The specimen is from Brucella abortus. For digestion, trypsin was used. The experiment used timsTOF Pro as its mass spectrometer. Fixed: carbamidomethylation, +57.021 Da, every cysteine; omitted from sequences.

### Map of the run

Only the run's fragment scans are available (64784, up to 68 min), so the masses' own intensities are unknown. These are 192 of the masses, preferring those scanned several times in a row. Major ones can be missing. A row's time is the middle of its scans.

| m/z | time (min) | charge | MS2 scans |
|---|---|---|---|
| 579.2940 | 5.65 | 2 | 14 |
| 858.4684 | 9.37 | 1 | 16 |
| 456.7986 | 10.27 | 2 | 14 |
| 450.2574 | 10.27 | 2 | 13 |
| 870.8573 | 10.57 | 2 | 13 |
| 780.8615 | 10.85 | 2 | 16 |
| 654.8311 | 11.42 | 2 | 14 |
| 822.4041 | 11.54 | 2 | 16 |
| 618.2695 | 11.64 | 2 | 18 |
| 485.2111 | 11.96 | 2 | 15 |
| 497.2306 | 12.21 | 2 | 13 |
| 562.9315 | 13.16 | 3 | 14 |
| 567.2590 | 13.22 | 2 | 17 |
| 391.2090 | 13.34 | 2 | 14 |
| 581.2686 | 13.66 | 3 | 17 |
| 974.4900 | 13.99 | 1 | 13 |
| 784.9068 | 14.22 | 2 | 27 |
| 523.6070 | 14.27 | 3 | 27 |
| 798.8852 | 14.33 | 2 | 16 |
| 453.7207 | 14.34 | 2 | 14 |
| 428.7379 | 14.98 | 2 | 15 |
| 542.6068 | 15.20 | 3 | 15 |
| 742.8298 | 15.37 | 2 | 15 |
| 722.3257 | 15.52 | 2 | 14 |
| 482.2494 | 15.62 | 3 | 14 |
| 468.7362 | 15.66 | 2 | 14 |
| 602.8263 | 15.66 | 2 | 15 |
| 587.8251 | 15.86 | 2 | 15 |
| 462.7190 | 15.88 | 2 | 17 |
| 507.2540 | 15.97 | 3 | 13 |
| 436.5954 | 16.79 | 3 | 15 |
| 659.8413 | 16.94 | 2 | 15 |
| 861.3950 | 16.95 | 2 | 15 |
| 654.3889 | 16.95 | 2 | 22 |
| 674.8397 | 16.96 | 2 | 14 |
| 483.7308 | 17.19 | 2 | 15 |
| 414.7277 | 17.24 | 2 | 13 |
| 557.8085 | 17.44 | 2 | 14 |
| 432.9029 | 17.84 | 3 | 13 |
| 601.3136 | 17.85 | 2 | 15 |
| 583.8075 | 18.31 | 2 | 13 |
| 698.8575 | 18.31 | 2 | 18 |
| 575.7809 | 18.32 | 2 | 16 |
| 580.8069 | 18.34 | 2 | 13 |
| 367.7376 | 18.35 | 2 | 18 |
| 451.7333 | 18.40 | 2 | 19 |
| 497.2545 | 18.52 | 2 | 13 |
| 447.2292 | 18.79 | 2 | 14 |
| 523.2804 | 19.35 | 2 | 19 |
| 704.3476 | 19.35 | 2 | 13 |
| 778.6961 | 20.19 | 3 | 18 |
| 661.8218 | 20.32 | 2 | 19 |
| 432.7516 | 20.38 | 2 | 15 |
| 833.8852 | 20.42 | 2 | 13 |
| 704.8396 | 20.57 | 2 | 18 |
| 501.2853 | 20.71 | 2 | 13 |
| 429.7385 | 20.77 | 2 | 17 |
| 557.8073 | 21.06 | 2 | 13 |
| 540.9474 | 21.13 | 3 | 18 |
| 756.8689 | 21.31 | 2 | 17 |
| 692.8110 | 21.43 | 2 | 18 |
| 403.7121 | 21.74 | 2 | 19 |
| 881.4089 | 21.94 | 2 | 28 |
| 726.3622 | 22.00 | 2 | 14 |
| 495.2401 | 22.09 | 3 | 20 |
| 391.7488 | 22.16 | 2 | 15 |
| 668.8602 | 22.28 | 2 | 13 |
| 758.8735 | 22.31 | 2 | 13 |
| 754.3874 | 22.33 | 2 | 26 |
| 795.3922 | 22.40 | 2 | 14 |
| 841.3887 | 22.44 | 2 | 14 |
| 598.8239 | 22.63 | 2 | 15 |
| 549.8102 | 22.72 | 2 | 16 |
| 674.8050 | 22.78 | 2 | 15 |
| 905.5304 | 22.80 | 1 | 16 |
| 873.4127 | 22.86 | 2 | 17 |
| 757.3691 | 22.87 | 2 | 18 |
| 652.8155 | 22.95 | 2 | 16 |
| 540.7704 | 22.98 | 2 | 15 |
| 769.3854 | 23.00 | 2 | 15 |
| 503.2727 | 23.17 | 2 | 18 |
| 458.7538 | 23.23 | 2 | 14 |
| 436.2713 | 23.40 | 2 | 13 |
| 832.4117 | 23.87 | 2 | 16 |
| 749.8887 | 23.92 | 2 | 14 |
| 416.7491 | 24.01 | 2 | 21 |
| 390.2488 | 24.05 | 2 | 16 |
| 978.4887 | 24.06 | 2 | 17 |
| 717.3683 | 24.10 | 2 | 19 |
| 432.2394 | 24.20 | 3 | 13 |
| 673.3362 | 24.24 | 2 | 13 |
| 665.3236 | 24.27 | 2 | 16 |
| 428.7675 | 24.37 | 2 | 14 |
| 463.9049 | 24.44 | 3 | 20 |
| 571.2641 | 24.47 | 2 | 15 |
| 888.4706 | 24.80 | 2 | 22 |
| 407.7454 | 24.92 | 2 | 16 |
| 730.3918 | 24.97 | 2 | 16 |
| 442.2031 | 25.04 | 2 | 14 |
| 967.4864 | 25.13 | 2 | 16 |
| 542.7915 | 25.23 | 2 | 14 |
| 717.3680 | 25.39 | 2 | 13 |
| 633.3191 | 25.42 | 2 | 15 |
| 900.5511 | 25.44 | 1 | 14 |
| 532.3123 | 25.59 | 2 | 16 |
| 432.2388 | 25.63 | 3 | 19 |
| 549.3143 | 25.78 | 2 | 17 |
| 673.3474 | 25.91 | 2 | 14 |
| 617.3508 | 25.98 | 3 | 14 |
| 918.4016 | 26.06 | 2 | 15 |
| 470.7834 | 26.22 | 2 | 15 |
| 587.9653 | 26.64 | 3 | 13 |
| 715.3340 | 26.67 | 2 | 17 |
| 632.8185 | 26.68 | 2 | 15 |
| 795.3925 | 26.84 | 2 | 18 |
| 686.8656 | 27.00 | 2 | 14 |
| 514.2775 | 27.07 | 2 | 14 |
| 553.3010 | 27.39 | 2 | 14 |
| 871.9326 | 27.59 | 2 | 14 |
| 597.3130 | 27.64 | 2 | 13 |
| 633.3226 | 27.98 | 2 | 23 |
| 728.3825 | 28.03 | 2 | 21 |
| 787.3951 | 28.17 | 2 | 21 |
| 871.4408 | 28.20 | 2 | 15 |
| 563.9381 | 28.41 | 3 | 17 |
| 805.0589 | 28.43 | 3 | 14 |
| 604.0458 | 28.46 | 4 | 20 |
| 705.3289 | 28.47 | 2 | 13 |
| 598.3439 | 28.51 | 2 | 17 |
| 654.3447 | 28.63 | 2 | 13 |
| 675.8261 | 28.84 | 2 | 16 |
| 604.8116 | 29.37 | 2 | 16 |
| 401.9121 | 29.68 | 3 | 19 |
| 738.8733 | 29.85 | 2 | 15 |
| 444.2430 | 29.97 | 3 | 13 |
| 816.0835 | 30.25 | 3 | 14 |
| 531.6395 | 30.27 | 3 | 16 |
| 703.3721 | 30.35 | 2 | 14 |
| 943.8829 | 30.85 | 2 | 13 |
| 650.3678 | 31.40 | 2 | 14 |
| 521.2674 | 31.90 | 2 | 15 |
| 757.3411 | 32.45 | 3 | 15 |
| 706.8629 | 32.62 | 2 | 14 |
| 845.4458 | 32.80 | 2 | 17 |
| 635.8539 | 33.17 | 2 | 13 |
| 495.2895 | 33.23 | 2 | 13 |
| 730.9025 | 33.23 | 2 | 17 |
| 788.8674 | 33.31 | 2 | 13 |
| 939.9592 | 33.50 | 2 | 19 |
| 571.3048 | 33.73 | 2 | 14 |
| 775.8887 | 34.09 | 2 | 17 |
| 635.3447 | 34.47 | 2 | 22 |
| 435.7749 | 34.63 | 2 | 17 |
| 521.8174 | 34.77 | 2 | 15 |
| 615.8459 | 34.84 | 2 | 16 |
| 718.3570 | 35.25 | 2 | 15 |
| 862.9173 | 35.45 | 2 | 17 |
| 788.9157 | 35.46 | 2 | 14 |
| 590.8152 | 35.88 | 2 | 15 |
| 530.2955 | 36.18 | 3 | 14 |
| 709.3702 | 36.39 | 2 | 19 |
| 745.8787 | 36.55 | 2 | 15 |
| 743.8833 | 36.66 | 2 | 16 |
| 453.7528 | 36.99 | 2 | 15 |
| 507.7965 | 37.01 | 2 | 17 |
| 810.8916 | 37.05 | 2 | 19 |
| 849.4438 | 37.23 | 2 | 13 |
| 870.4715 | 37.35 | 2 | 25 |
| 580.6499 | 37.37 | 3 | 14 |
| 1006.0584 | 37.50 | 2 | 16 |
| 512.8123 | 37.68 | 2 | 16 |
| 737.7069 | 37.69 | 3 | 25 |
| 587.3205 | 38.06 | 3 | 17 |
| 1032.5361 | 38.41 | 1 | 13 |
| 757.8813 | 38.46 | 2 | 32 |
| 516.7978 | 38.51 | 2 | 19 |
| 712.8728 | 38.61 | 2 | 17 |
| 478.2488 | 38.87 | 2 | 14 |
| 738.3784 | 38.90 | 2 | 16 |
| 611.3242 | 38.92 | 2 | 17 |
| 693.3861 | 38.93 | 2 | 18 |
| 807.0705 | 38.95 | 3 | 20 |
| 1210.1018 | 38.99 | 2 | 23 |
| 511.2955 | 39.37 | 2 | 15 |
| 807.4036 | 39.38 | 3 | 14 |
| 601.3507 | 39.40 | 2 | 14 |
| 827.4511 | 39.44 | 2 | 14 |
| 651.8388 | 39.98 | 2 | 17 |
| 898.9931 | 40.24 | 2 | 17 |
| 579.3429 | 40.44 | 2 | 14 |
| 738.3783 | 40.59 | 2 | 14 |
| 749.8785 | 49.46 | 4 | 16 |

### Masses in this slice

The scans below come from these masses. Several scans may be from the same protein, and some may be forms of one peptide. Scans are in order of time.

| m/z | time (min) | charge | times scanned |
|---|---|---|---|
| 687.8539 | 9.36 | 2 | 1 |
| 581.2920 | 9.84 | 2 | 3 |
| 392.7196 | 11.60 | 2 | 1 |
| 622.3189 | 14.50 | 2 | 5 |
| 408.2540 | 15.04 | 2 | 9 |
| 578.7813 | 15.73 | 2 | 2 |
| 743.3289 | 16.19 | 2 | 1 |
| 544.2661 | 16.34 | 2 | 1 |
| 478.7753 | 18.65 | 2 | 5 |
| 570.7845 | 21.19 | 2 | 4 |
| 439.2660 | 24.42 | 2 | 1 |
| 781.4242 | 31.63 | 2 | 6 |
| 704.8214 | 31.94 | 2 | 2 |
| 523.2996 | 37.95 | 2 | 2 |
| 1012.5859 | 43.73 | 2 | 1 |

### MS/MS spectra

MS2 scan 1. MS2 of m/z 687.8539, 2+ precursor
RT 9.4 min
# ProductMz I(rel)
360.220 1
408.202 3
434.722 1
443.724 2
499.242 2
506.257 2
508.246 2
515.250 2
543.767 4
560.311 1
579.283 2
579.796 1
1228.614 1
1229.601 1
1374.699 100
Explained peaks: [(360.220, "y4"), (560.311, "y6 +AE"), (515.250, "b5"), (408.202, "b8^2 +QAT"), (443.724, "b9^2 +A"), (508.246, "b10^2 +E"), (543.767, "b11^2 +A"), (579.283, "b12^2 +A"), (1228.614, "b13 +A"), (434.722, "b9-H2O^2"), (499.242, "b10-H2O^2"), (1374.699, "parent")]
Rank 1: GREATQATAEAAAK
Match confidence: near certain
From: Arginine biosynthesis bifunctional protein ArgJ (argJ, Q57AV8)

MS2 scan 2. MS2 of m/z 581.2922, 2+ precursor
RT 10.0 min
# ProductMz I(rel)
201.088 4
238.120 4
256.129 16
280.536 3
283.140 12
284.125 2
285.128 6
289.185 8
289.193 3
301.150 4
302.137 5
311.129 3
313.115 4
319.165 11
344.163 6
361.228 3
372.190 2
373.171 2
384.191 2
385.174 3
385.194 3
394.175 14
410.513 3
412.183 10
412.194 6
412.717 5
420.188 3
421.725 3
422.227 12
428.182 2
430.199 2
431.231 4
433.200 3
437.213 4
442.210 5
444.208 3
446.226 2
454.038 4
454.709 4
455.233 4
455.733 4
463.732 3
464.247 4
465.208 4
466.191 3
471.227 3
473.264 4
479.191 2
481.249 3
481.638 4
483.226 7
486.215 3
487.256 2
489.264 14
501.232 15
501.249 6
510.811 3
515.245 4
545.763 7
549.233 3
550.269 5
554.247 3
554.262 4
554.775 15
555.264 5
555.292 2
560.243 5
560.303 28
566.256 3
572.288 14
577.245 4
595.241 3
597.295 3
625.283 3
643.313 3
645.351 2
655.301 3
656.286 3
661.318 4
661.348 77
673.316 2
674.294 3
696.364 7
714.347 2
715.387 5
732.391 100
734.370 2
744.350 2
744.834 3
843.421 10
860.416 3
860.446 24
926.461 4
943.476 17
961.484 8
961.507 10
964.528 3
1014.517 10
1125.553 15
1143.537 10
Explained peaks: [(289.185, "y3 +AAK"), (489.264, "y5 +EA"), (560.303, "y6 +A"), (661.348, "y7 +T"), (732.391, "y8 +A"), (860.446, "y9 +Q"), (961.484, "y10 +T"), (481.249, "y10^2"), (201.088, "b2 +EA"), (302.137, "b3 +T"), (430.199, "b4 +Q"), (501.232, "b5 +A"), (673.316, "b7 +TA"), (843.421, "y9-NH3"), (421.725, "y9-H2O^2"), (943.476, "y10-H2O"), (1014.517, "y11-H2O"), (284.125, "b3-H2O"), (412.183, "b4-H2O"), (483.226, "b5-H2O"), (655.301, "b7-H2O"), (656.286, "b7-NH3"), (572.288, "parent-H2O^2"), (283.140, "internal-ATQ-H2O"), (301.150, "internal-ATQ"), (372.190, "internal-ATQA"), (373.171, "internal-ATAE")]
Rank 1: EATQATAEAAAK
Match confidence: near certain
From: Arginine biosynthesis bifunctional protein ArgJ (argJ, Q57AV8)

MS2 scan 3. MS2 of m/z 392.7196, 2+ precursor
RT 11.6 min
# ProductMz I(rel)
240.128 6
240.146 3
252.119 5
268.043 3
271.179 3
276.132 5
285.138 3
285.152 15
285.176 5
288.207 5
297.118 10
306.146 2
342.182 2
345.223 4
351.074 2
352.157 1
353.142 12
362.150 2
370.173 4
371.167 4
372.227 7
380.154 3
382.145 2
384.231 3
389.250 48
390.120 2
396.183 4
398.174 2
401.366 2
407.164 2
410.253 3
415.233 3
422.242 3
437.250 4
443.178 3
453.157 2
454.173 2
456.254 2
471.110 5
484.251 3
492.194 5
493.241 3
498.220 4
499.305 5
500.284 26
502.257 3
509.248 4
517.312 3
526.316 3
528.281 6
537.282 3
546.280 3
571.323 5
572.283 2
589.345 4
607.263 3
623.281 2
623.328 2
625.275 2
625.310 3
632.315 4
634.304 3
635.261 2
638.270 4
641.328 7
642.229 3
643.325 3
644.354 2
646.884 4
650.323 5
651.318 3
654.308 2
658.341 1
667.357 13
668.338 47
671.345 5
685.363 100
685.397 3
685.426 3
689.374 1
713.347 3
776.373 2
Explained peaks: no ion series assigned
Rank 1: unidentified

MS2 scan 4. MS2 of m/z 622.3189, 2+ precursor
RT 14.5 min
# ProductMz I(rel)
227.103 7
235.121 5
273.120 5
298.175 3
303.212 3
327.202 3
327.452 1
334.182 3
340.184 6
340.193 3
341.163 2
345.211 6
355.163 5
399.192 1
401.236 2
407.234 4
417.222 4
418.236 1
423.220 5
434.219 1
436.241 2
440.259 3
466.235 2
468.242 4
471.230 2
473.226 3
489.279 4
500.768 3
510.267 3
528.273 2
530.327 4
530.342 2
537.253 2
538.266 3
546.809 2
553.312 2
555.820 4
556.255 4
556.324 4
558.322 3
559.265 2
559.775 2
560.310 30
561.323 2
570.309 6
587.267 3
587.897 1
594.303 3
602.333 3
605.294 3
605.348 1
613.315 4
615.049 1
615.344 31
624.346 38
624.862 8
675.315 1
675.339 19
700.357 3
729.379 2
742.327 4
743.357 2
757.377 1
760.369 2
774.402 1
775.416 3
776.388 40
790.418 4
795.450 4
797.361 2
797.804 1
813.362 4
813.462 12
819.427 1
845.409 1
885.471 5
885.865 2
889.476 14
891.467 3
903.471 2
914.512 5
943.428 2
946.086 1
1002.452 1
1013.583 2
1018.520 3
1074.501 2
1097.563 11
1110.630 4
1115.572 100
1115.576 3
Explained peaks: [(303.212, "y2 +KR"), (418.236, "y3 +D"), (489.279, "y4 +A"), (560.310, "y5 +A"), (675.339, "y6 +D"), (776.388, "y7 +T"), (889.476, "y8 +I"), (1018.520, "y9 +E"), (1115.572, "y10 +P"), (355.163, "b4"), (468.242, "b5 +I"), (436.241, "y8-H2O^2"), (1097.563, "y10-H2O"), (613.315, "parent-H2O^2"), (227.103, "internal-PE"), (340.184, "internal-PEI")]
Rank 1: GAPEITDAADKR
Match confidence: near certain
From: Arginine biosynthesis bifunctional protein ArgJ (argJ, Q57AV8)

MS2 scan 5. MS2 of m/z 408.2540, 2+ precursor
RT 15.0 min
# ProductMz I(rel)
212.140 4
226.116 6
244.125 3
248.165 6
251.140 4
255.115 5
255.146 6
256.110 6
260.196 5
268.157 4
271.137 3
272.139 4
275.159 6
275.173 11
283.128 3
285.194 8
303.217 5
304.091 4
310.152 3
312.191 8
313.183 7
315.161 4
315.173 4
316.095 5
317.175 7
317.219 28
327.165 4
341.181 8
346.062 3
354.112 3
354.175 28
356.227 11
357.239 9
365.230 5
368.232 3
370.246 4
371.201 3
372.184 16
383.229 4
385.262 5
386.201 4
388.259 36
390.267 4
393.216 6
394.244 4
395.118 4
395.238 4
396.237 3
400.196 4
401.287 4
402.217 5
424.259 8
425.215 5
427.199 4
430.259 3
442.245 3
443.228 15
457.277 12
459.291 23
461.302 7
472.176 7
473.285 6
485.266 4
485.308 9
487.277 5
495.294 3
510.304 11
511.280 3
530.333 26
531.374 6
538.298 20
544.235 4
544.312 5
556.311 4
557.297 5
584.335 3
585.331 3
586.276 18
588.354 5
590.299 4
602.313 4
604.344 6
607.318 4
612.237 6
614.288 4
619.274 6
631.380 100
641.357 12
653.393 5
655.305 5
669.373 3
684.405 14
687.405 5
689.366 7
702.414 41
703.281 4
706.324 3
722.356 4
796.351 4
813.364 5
Explained peaks: [(260.196, "y2 +IK"), (317.219, "y3 +G"), (388.259, "y4 +A"), (459.291, "y5 +A"), (530.333, "y6 +A"), (631.380, "y7 +T"), (702.414, "y8 +A"), (556.311, "b7"), (370.246, "y4-H2O"), (684.405, "y8-H2O"), (538.298, "b7-H2O")]
Rank 1: IATAAAGIK
Match confidence: near certain
From: Arginine biosynthesis bifunctional protein ArgJ (argJ, Q57AV8)

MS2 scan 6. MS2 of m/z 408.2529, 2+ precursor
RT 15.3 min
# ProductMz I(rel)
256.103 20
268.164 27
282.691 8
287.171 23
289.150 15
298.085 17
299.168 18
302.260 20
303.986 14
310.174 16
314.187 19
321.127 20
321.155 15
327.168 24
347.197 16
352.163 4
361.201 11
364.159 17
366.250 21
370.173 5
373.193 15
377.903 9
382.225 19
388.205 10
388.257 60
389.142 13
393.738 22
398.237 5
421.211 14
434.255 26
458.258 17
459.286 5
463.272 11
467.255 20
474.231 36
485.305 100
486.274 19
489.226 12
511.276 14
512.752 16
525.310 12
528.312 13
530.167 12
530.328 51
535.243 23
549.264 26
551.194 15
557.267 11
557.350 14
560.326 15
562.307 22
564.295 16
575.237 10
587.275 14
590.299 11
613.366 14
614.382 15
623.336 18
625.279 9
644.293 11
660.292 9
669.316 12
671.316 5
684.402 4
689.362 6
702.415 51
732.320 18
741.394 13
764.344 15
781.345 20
The same precursor as scan 5 and at about the same time. Recurring here: scan 5's y4, y5, y6 and y8.
Explained peaks: [(388.257, "y4"), (459.286, "y5 +A"), (530.328, "y6 +A"), (702.415, "y8 +AT"), (613.366, "y7-H2O"), (684.402, "y8-H2O"), (268.164, "b3-H2O")]
Rank 1: IATAAAGIK
Match confidence: near certain
From: Arginine biosynthesis bifunctional protein ArgJ (argJ, Q57AV8)

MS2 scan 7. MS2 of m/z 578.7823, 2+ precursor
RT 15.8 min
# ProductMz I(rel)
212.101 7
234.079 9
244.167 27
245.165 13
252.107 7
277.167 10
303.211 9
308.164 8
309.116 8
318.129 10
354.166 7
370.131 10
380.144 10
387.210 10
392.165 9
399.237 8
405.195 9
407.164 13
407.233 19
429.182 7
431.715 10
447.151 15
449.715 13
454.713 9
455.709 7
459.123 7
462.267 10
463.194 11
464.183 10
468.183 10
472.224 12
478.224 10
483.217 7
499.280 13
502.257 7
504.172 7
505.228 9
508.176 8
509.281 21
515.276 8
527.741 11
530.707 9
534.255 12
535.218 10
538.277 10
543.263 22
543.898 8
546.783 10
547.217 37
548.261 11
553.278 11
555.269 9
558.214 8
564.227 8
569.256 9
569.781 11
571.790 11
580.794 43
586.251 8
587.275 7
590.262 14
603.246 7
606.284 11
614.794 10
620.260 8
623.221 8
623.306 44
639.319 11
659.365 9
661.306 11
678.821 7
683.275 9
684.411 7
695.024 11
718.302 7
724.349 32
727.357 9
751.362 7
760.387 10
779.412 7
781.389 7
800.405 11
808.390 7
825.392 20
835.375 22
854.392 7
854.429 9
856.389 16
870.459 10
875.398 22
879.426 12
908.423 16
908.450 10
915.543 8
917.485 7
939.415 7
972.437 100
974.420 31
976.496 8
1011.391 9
Explained peaks: [(244.167, "y2 +PK"), (407.233, "y3 +Y"), (623.306, "y5 +DT"), (724.349, "y6 +T"), (825.392, "y7 +T"), (972.437, "y8 +M[Oxidation]"), (543.263, "y9^2 +I"), (534.255, "b5"), (606.284, "y5-NH3"), (354.166, "y6-NH3^2"), (546.783, "parent-CH4SO^2"), (569.781, "parent-H2O^2"), (318.129, "internal-TTD"), (380.144, "internal-DTY")]
Rank 1: AIM[Oxidation]TTDTYPK
Match confidence: near certain
From: Arginine biosynthesis bifunctional protein ArgJ (argJ, Q57AV8)

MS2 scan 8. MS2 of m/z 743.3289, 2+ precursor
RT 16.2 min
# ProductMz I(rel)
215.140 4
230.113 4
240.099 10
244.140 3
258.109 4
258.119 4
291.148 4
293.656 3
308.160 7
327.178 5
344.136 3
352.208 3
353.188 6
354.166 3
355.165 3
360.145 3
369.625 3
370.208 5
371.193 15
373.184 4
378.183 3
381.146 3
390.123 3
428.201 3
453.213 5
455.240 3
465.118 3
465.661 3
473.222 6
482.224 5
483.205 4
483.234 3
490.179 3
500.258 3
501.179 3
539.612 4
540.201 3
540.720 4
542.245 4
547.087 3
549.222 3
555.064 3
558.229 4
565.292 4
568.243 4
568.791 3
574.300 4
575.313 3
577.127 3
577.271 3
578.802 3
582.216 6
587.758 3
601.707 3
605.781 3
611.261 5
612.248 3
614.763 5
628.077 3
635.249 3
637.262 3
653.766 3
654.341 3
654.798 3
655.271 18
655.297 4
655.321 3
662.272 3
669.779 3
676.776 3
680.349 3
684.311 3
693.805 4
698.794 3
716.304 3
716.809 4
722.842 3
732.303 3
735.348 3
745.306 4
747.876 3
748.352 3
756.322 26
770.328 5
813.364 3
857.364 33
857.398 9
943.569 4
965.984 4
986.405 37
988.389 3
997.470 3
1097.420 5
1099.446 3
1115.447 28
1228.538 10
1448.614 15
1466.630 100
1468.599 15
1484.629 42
Explained peaks: no ion series assigned
Rank 1: unidentified
Some peaks fit a peptide that may have been co-isolated: QQIEETTSDYDR (2+), giving b3 370.208, y3 453.213, y5 655.271, y7 857.364, y8 986.405, y9 1115.447, y10 1228.538

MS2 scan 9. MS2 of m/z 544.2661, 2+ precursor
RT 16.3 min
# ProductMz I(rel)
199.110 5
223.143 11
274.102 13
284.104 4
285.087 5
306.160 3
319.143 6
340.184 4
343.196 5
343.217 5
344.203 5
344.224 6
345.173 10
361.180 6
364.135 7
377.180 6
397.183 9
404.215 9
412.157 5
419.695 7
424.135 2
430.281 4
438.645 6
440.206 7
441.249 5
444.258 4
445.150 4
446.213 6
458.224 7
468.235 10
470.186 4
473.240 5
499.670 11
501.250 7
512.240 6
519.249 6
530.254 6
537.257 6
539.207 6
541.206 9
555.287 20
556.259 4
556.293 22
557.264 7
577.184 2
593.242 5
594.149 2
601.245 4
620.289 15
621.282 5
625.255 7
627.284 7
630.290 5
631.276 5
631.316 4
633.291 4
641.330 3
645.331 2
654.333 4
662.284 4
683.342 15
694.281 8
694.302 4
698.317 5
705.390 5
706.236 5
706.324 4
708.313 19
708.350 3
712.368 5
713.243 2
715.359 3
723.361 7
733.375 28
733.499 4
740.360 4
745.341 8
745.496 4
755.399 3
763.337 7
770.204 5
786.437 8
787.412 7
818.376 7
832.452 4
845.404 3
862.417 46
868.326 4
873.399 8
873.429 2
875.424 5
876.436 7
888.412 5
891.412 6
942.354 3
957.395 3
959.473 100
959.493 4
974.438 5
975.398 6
Compared with scan 4, this peptide measures about 156.11 Da lighter. Shifted by that mass: scan 4's y7 to 620.289 (y6 here), y8 to 733.375 (y7 here), y9 to 862.417 (y8 here), y10 to 959.473 (y9 here).
Explained peaks: [(404.215, "y4"), (519.249, "y5 +D"), (620.289, "y6 +T"), (733.375, "y7 +I"), (862.417, "y8 +E"), (959.473, "y9 +P"), (715.359, "y7-H2O")]
Rank 1: GAPEITDAADK
Match confidence: near certain
From: Arginine biosynthesis bifunctional protein ArgJ (argJ, Q57AV8)

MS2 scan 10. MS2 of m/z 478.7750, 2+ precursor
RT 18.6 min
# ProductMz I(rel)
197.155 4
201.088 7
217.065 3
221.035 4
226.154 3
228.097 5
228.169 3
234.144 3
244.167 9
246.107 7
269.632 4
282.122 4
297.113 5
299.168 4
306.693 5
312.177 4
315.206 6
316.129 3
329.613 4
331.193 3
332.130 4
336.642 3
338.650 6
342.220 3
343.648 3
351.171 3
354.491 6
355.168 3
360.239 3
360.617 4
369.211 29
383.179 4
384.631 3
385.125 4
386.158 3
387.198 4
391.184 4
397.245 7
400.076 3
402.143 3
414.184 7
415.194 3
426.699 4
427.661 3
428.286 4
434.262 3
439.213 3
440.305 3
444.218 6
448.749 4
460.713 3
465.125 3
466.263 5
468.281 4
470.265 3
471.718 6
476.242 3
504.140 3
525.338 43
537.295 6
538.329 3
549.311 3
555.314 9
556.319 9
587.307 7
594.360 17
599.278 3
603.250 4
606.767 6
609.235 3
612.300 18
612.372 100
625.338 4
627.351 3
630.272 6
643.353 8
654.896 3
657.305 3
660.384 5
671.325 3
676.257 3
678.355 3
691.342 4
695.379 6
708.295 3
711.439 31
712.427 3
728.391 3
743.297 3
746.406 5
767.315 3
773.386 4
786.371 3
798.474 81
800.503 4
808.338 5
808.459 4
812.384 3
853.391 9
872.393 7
Explained peaks: [(244.167, "y2 +PK"), (315.206, "y3 +A"), (428.286, "y4 +L"), (525.338, "y5 +P"), (612.372, "y6 +S"), (306.693, "y6^2"), (711.439, "y7 +V"), (798.474, "y8 +S"), (246.107, "b3 +SAS"), (226.154, "y2-H2O"), (594.360, "y6-H2O"), (228.097, "b3-H2O"), (695.379, "b8-H2O"), (470.265, "parent-NH3^2"), (369.211, "internal-SPLA"), (397.245, "internal-VSPL")]
Rank 1: SASVSPLAPK
Match confidence: near certain
From: Arginine biosynthesis bifunctional protein ArgJ (argJ, Q57AV8)

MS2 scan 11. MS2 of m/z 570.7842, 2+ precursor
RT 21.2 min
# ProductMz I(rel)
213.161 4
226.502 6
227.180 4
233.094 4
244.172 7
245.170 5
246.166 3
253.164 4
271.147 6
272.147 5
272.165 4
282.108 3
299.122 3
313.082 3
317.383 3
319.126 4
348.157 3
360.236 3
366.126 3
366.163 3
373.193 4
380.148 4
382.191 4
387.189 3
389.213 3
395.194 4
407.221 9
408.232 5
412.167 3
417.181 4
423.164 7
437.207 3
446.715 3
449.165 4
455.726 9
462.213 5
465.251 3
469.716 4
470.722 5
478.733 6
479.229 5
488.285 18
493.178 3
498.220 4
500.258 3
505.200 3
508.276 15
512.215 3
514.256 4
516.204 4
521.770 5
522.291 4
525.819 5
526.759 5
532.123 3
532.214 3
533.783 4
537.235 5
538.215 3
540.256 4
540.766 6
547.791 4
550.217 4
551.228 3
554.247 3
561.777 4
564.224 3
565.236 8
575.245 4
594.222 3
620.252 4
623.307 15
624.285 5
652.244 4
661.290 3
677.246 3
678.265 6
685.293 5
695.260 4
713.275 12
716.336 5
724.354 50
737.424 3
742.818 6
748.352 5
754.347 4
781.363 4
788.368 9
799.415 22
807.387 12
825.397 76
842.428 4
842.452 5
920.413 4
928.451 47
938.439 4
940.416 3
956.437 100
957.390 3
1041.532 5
Against scan 7, the neutral mass is about 16.00 Da lighter. The peaks in common include scan 7's y5, y6 and y7. Moved by the same mass: that scan's y8 to 956.437.
Explained peaks: [(407.221, "y3 +YPK"), (508.276, "y4 +T"), (623.307, "y5 +D"), (724.354, "y6 +T"), (825.397, "y7 +T"), (956.437, "y8 +M"), (807.387, "y7-H2O"), (938.439, "y8-H2O"), (469.716, "y8-H2O^2"), (526.759, "y9-NH3^2"), (500.258, "b5-H2O"), (716.336, "b7-H2O"), (561.777, "parent-H2O^2"), (233.094, "internal-MT"), (380.148, "internal-DTY")]
Rank 1: AIMTTDTYPK
Match confidence: near certain
From: Arginine biosynthesis bifunctional protein ArgJ (argJ, Q57AV8)

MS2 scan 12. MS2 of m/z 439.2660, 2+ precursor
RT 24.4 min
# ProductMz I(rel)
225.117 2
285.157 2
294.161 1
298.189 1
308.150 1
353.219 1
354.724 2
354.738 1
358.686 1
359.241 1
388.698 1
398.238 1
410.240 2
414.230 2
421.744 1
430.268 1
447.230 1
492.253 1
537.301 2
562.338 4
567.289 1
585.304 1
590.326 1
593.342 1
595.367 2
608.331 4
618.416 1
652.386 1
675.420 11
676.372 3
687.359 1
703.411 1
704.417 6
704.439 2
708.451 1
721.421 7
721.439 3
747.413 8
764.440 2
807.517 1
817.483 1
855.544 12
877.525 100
Explained peaks: [(537.301, "y4"), (608.331, "y5 +A"), (721.421, "y6 +L"), (590.326, "y5-H2O"), (703.411, "y6-H2O"), (585.304, "b5-H2O"), (430.268, "parent-H2O^2"), (877.525, "parent")]
Rank 1: RLADFKK
Match confidence: likely
From: Arginine biosynthesis bifunctional protein ArgJ (argJ, Q57AV8), if the peptide is right

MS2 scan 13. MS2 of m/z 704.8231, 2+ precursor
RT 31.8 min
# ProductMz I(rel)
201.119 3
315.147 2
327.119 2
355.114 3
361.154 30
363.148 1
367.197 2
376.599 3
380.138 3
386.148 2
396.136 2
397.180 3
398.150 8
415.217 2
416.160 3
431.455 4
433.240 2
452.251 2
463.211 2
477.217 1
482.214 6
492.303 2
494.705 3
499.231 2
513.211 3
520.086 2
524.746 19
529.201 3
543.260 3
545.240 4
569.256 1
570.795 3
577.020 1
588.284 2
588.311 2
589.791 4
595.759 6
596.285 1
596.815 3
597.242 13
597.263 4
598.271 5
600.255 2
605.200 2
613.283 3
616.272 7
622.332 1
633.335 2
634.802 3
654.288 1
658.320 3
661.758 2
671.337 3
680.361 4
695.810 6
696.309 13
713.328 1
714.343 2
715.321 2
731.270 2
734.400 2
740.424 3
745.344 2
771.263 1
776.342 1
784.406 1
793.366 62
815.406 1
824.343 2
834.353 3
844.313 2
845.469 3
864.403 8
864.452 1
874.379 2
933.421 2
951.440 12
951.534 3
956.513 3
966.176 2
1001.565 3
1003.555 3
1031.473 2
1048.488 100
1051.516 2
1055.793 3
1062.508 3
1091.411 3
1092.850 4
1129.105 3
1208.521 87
Explained peaks: [(482.214, "y3 +FCR"), (597.242, "y4 +D"), (696.309, "y5 +V"), (793.366, "y6 +P"), (397.180, "y6^2"), (864.403, "y7 +A"), (951.440, "y8 +S"), (1048.488, "y9 +P"), (524.746, "y9^2"), (1208.521, "y10 +C"), (361.154, "b3 +SLC"), (545.240, "b5 +PS"), (616.272, "b6 +A"), (713.328, "b7 +P"), (776.342, "y6-NH3"), (933.421, "y8-H2O"), (1031.473, "y9-NH3"), (595.759, "y10-H2O^2"), (598.271, "b6-H2O"), (588.284, "a6"), (695.810, "parent-H2O^2"), (416.160, "internal-CPSA"), (452.251, "internal-PSAPV")]
Rank 1: SLCPSAPVDFCR
Match confidence: near certain
From: Arginine biosynthesis bifunctional protein ArgJ (argJ, Q57AV8)

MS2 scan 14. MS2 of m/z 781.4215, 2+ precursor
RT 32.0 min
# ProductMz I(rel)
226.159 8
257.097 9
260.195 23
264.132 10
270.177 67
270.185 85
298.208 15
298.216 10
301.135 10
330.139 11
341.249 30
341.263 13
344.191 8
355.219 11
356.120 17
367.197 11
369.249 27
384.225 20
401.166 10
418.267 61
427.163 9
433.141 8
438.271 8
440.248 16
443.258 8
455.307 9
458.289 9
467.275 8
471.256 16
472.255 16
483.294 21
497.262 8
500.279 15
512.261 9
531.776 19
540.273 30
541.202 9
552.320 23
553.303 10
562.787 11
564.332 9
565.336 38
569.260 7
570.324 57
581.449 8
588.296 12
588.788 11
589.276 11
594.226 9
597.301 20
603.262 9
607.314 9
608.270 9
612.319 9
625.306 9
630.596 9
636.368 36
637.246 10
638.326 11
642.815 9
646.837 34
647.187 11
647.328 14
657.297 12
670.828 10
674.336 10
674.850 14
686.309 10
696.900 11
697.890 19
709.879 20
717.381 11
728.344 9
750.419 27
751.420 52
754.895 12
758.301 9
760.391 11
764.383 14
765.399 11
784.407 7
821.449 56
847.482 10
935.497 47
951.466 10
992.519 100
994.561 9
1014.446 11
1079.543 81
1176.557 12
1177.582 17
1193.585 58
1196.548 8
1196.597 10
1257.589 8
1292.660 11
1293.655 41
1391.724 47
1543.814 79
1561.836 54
Explained peaks: [(260.195, "y2 +LK"), (418.267, "y4 +TG"), (565.336, "y5 +F"), (636.368, "y6 +A"), (750.419, "y7 +N"), (821.449, "y8 +A"), (935.497, "y9 +N"), (992.519, "y10 +G"), (1079.543, "y11 +S"), (540.273, "y11^2"), (1193.585, "y12 +N"), (597.301, "y12^2"), (1292.660, "y13 +V"), (646.837, "y13^2"), (1391.724, "y14 +V"), (270.185, "b3 +AVV"), (369.249, "b4 +V"), (483.294, "b5 +N"), (570.324, "b6 +S"), (1176.557, "y12-NH3"), (588.296, "y12-H2O^2"), (588.788, "y12-NH3^2"), (638.326, "y13-NH3^2"), (552.320, "b6-H2O"), (553.303, "b6-NH3"), (1561.836, "parent"), (330.139, "internal-SGNA")]
Rank 1: AVVVNSGNANAFTGLK
Match confidence: near certain
From: Arginine biosynthesis bifunctional protein ArgJ (argJ, Q57AV8)

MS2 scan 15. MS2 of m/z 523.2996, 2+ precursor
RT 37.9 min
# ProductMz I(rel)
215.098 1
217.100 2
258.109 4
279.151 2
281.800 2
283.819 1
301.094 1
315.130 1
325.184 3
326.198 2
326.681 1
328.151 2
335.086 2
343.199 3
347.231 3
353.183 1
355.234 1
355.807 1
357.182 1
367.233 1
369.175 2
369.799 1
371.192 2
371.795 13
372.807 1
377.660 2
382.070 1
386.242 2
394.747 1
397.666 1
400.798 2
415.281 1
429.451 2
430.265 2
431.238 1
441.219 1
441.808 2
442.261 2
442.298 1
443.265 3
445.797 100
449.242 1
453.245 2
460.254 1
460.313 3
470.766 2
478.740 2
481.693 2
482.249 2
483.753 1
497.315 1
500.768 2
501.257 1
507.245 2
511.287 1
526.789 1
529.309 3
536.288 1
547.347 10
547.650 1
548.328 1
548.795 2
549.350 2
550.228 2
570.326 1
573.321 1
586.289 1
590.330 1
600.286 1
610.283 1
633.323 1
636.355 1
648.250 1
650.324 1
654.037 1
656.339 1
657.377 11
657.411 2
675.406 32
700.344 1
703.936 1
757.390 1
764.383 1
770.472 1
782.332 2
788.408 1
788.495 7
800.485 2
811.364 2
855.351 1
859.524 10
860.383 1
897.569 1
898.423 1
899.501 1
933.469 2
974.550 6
Explained peaks: [(347.231, "y3 +LSK"), (460.313, "y4 +L"), (547.347, "y5 +S"), (675.406, "y6 +Q"), (788.495, "y7 +L"), (394.747, "y7^2"), (859.524, "y8 +A"), (430.265, "y8^2"), (974.550, "y9 +D"), (258.109, "b3 +ADA"), (371.192, "b4 +L"), (586.289, "b6 +QS"), (899.501, "b9 +LLS"), (442.298, "y4-H2O"), (770.472, "y7-H2O"), (386.242, "y7-NH3^2"), (353.183, "b4-H2O"), (343.199, "a4")]
Rank 1: ADALQSLLSK
Match confidence: near certain
From: Arginine biosynthesis bifunctional protein ArgJ (argJ, Q57AV8)

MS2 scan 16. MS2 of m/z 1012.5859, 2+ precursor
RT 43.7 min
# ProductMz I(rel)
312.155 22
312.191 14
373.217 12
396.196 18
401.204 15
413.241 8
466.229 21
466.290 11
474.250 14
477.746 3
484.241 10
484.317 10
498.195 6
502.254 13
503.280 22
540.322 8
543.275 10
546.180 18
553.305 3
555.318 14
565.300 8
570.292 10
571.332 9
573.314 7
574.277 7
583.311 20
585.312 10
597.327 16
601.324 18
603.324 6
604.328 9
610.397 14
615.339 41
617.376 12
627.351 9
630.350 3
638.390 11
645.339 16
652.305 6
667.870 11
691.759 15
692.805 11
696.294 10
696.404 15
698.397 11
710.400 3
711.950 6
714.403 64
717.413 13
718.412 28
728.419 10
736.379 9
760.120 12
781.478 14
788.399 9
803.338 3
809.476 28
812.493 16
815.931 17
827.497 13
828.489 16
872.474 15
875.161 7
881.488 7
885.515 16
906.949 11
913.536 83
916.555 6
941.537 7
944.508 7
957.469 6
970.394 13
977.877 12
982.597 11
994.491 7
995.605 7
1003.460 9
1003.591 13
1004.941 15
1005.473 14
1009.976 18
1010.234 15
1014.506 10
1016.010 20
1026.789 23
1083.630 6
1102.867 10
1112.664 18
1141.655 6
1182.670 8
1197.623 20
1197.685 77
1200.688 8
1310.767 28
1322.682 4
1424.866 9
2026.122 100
Explained peaks: [(503.280, "y5"), (717.413, "y7 +TI"), (913.536, "y9 +PV"), (1197.685, "y12 +GQV"), (1310.767, "y13 +L"), (812.493, "y16^2 +TVL"), (401.204, "b4"), (502.254, "b5 +T"), (601.324, "b6 +V"), (714.403, "b7 +L"), (827.497, "b8 +L"), (484.241, "b5-H2O"), (583.311, "b6-H2O"), (696.404, "b7-H2O"), (809.476, "b8-H2O"), (1003.591, "parent-H2O^2")]
Rank 1: VATETVLLGQVPVTIN[Deamidated]GIAK
Match confidence: likely
From: Arginine biosynthesis bifunctional protein ArgJ (argJ, Q57AV8), if the peptide is right

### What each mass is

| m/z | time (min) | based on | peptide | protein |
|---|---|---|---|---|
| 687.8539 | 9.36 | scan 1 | GREATQATAEAAAK | argJ |
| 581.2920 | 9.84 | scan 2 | EATQATAEAAAK | argJ |
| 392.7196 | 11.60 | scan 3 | unlabelled | - |
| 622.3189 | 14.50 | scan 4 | GAPEITDAADKR | argJ |
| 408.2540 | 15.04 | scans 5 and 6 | IATAAAGIK | argJ |
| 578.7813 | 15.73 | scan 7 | AIM[Oxidation]TTDTYPK | argJ |
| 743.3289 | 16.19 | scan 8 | unlabelled | - |
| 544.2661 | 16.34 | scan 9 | GAPEITDAADK | argJ |
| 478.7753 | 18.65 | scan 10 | SASVSPLAPK | argJ |
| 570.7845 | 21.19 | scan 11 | AIMTTDTYPK | argJ |
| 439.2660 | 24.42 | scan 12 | RLADFKK (uncertain) | argJ, if the peptide is right |
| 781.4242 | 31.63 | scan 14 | AVVVNSGNANAFTGLK | argJ |
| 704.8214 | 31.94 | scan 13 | SLCPSAPVDFCR | argJ |
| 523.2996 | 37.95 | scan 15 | ADALQSLLSK | argJ |
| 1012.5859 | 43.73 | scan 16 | VATETVLLGQVPVTIN[Deamidated]GIAK (uncertain) | argJ, if the peptide is right |

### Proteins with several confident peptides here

- Scans 1, 2, 4, 5, 6, 7, 9, 10, 11, 13, 14 and 15: 10 peptides of Arginine biosynthesis bifunctional protein ArgJ (argJ, Q57AV8). These scans cover residues 2-11, 24-32, 57-68, 78-107, 155-164, 208-217 and 250-261 of its 413 residues. Scans 12 and 16 may belong here too.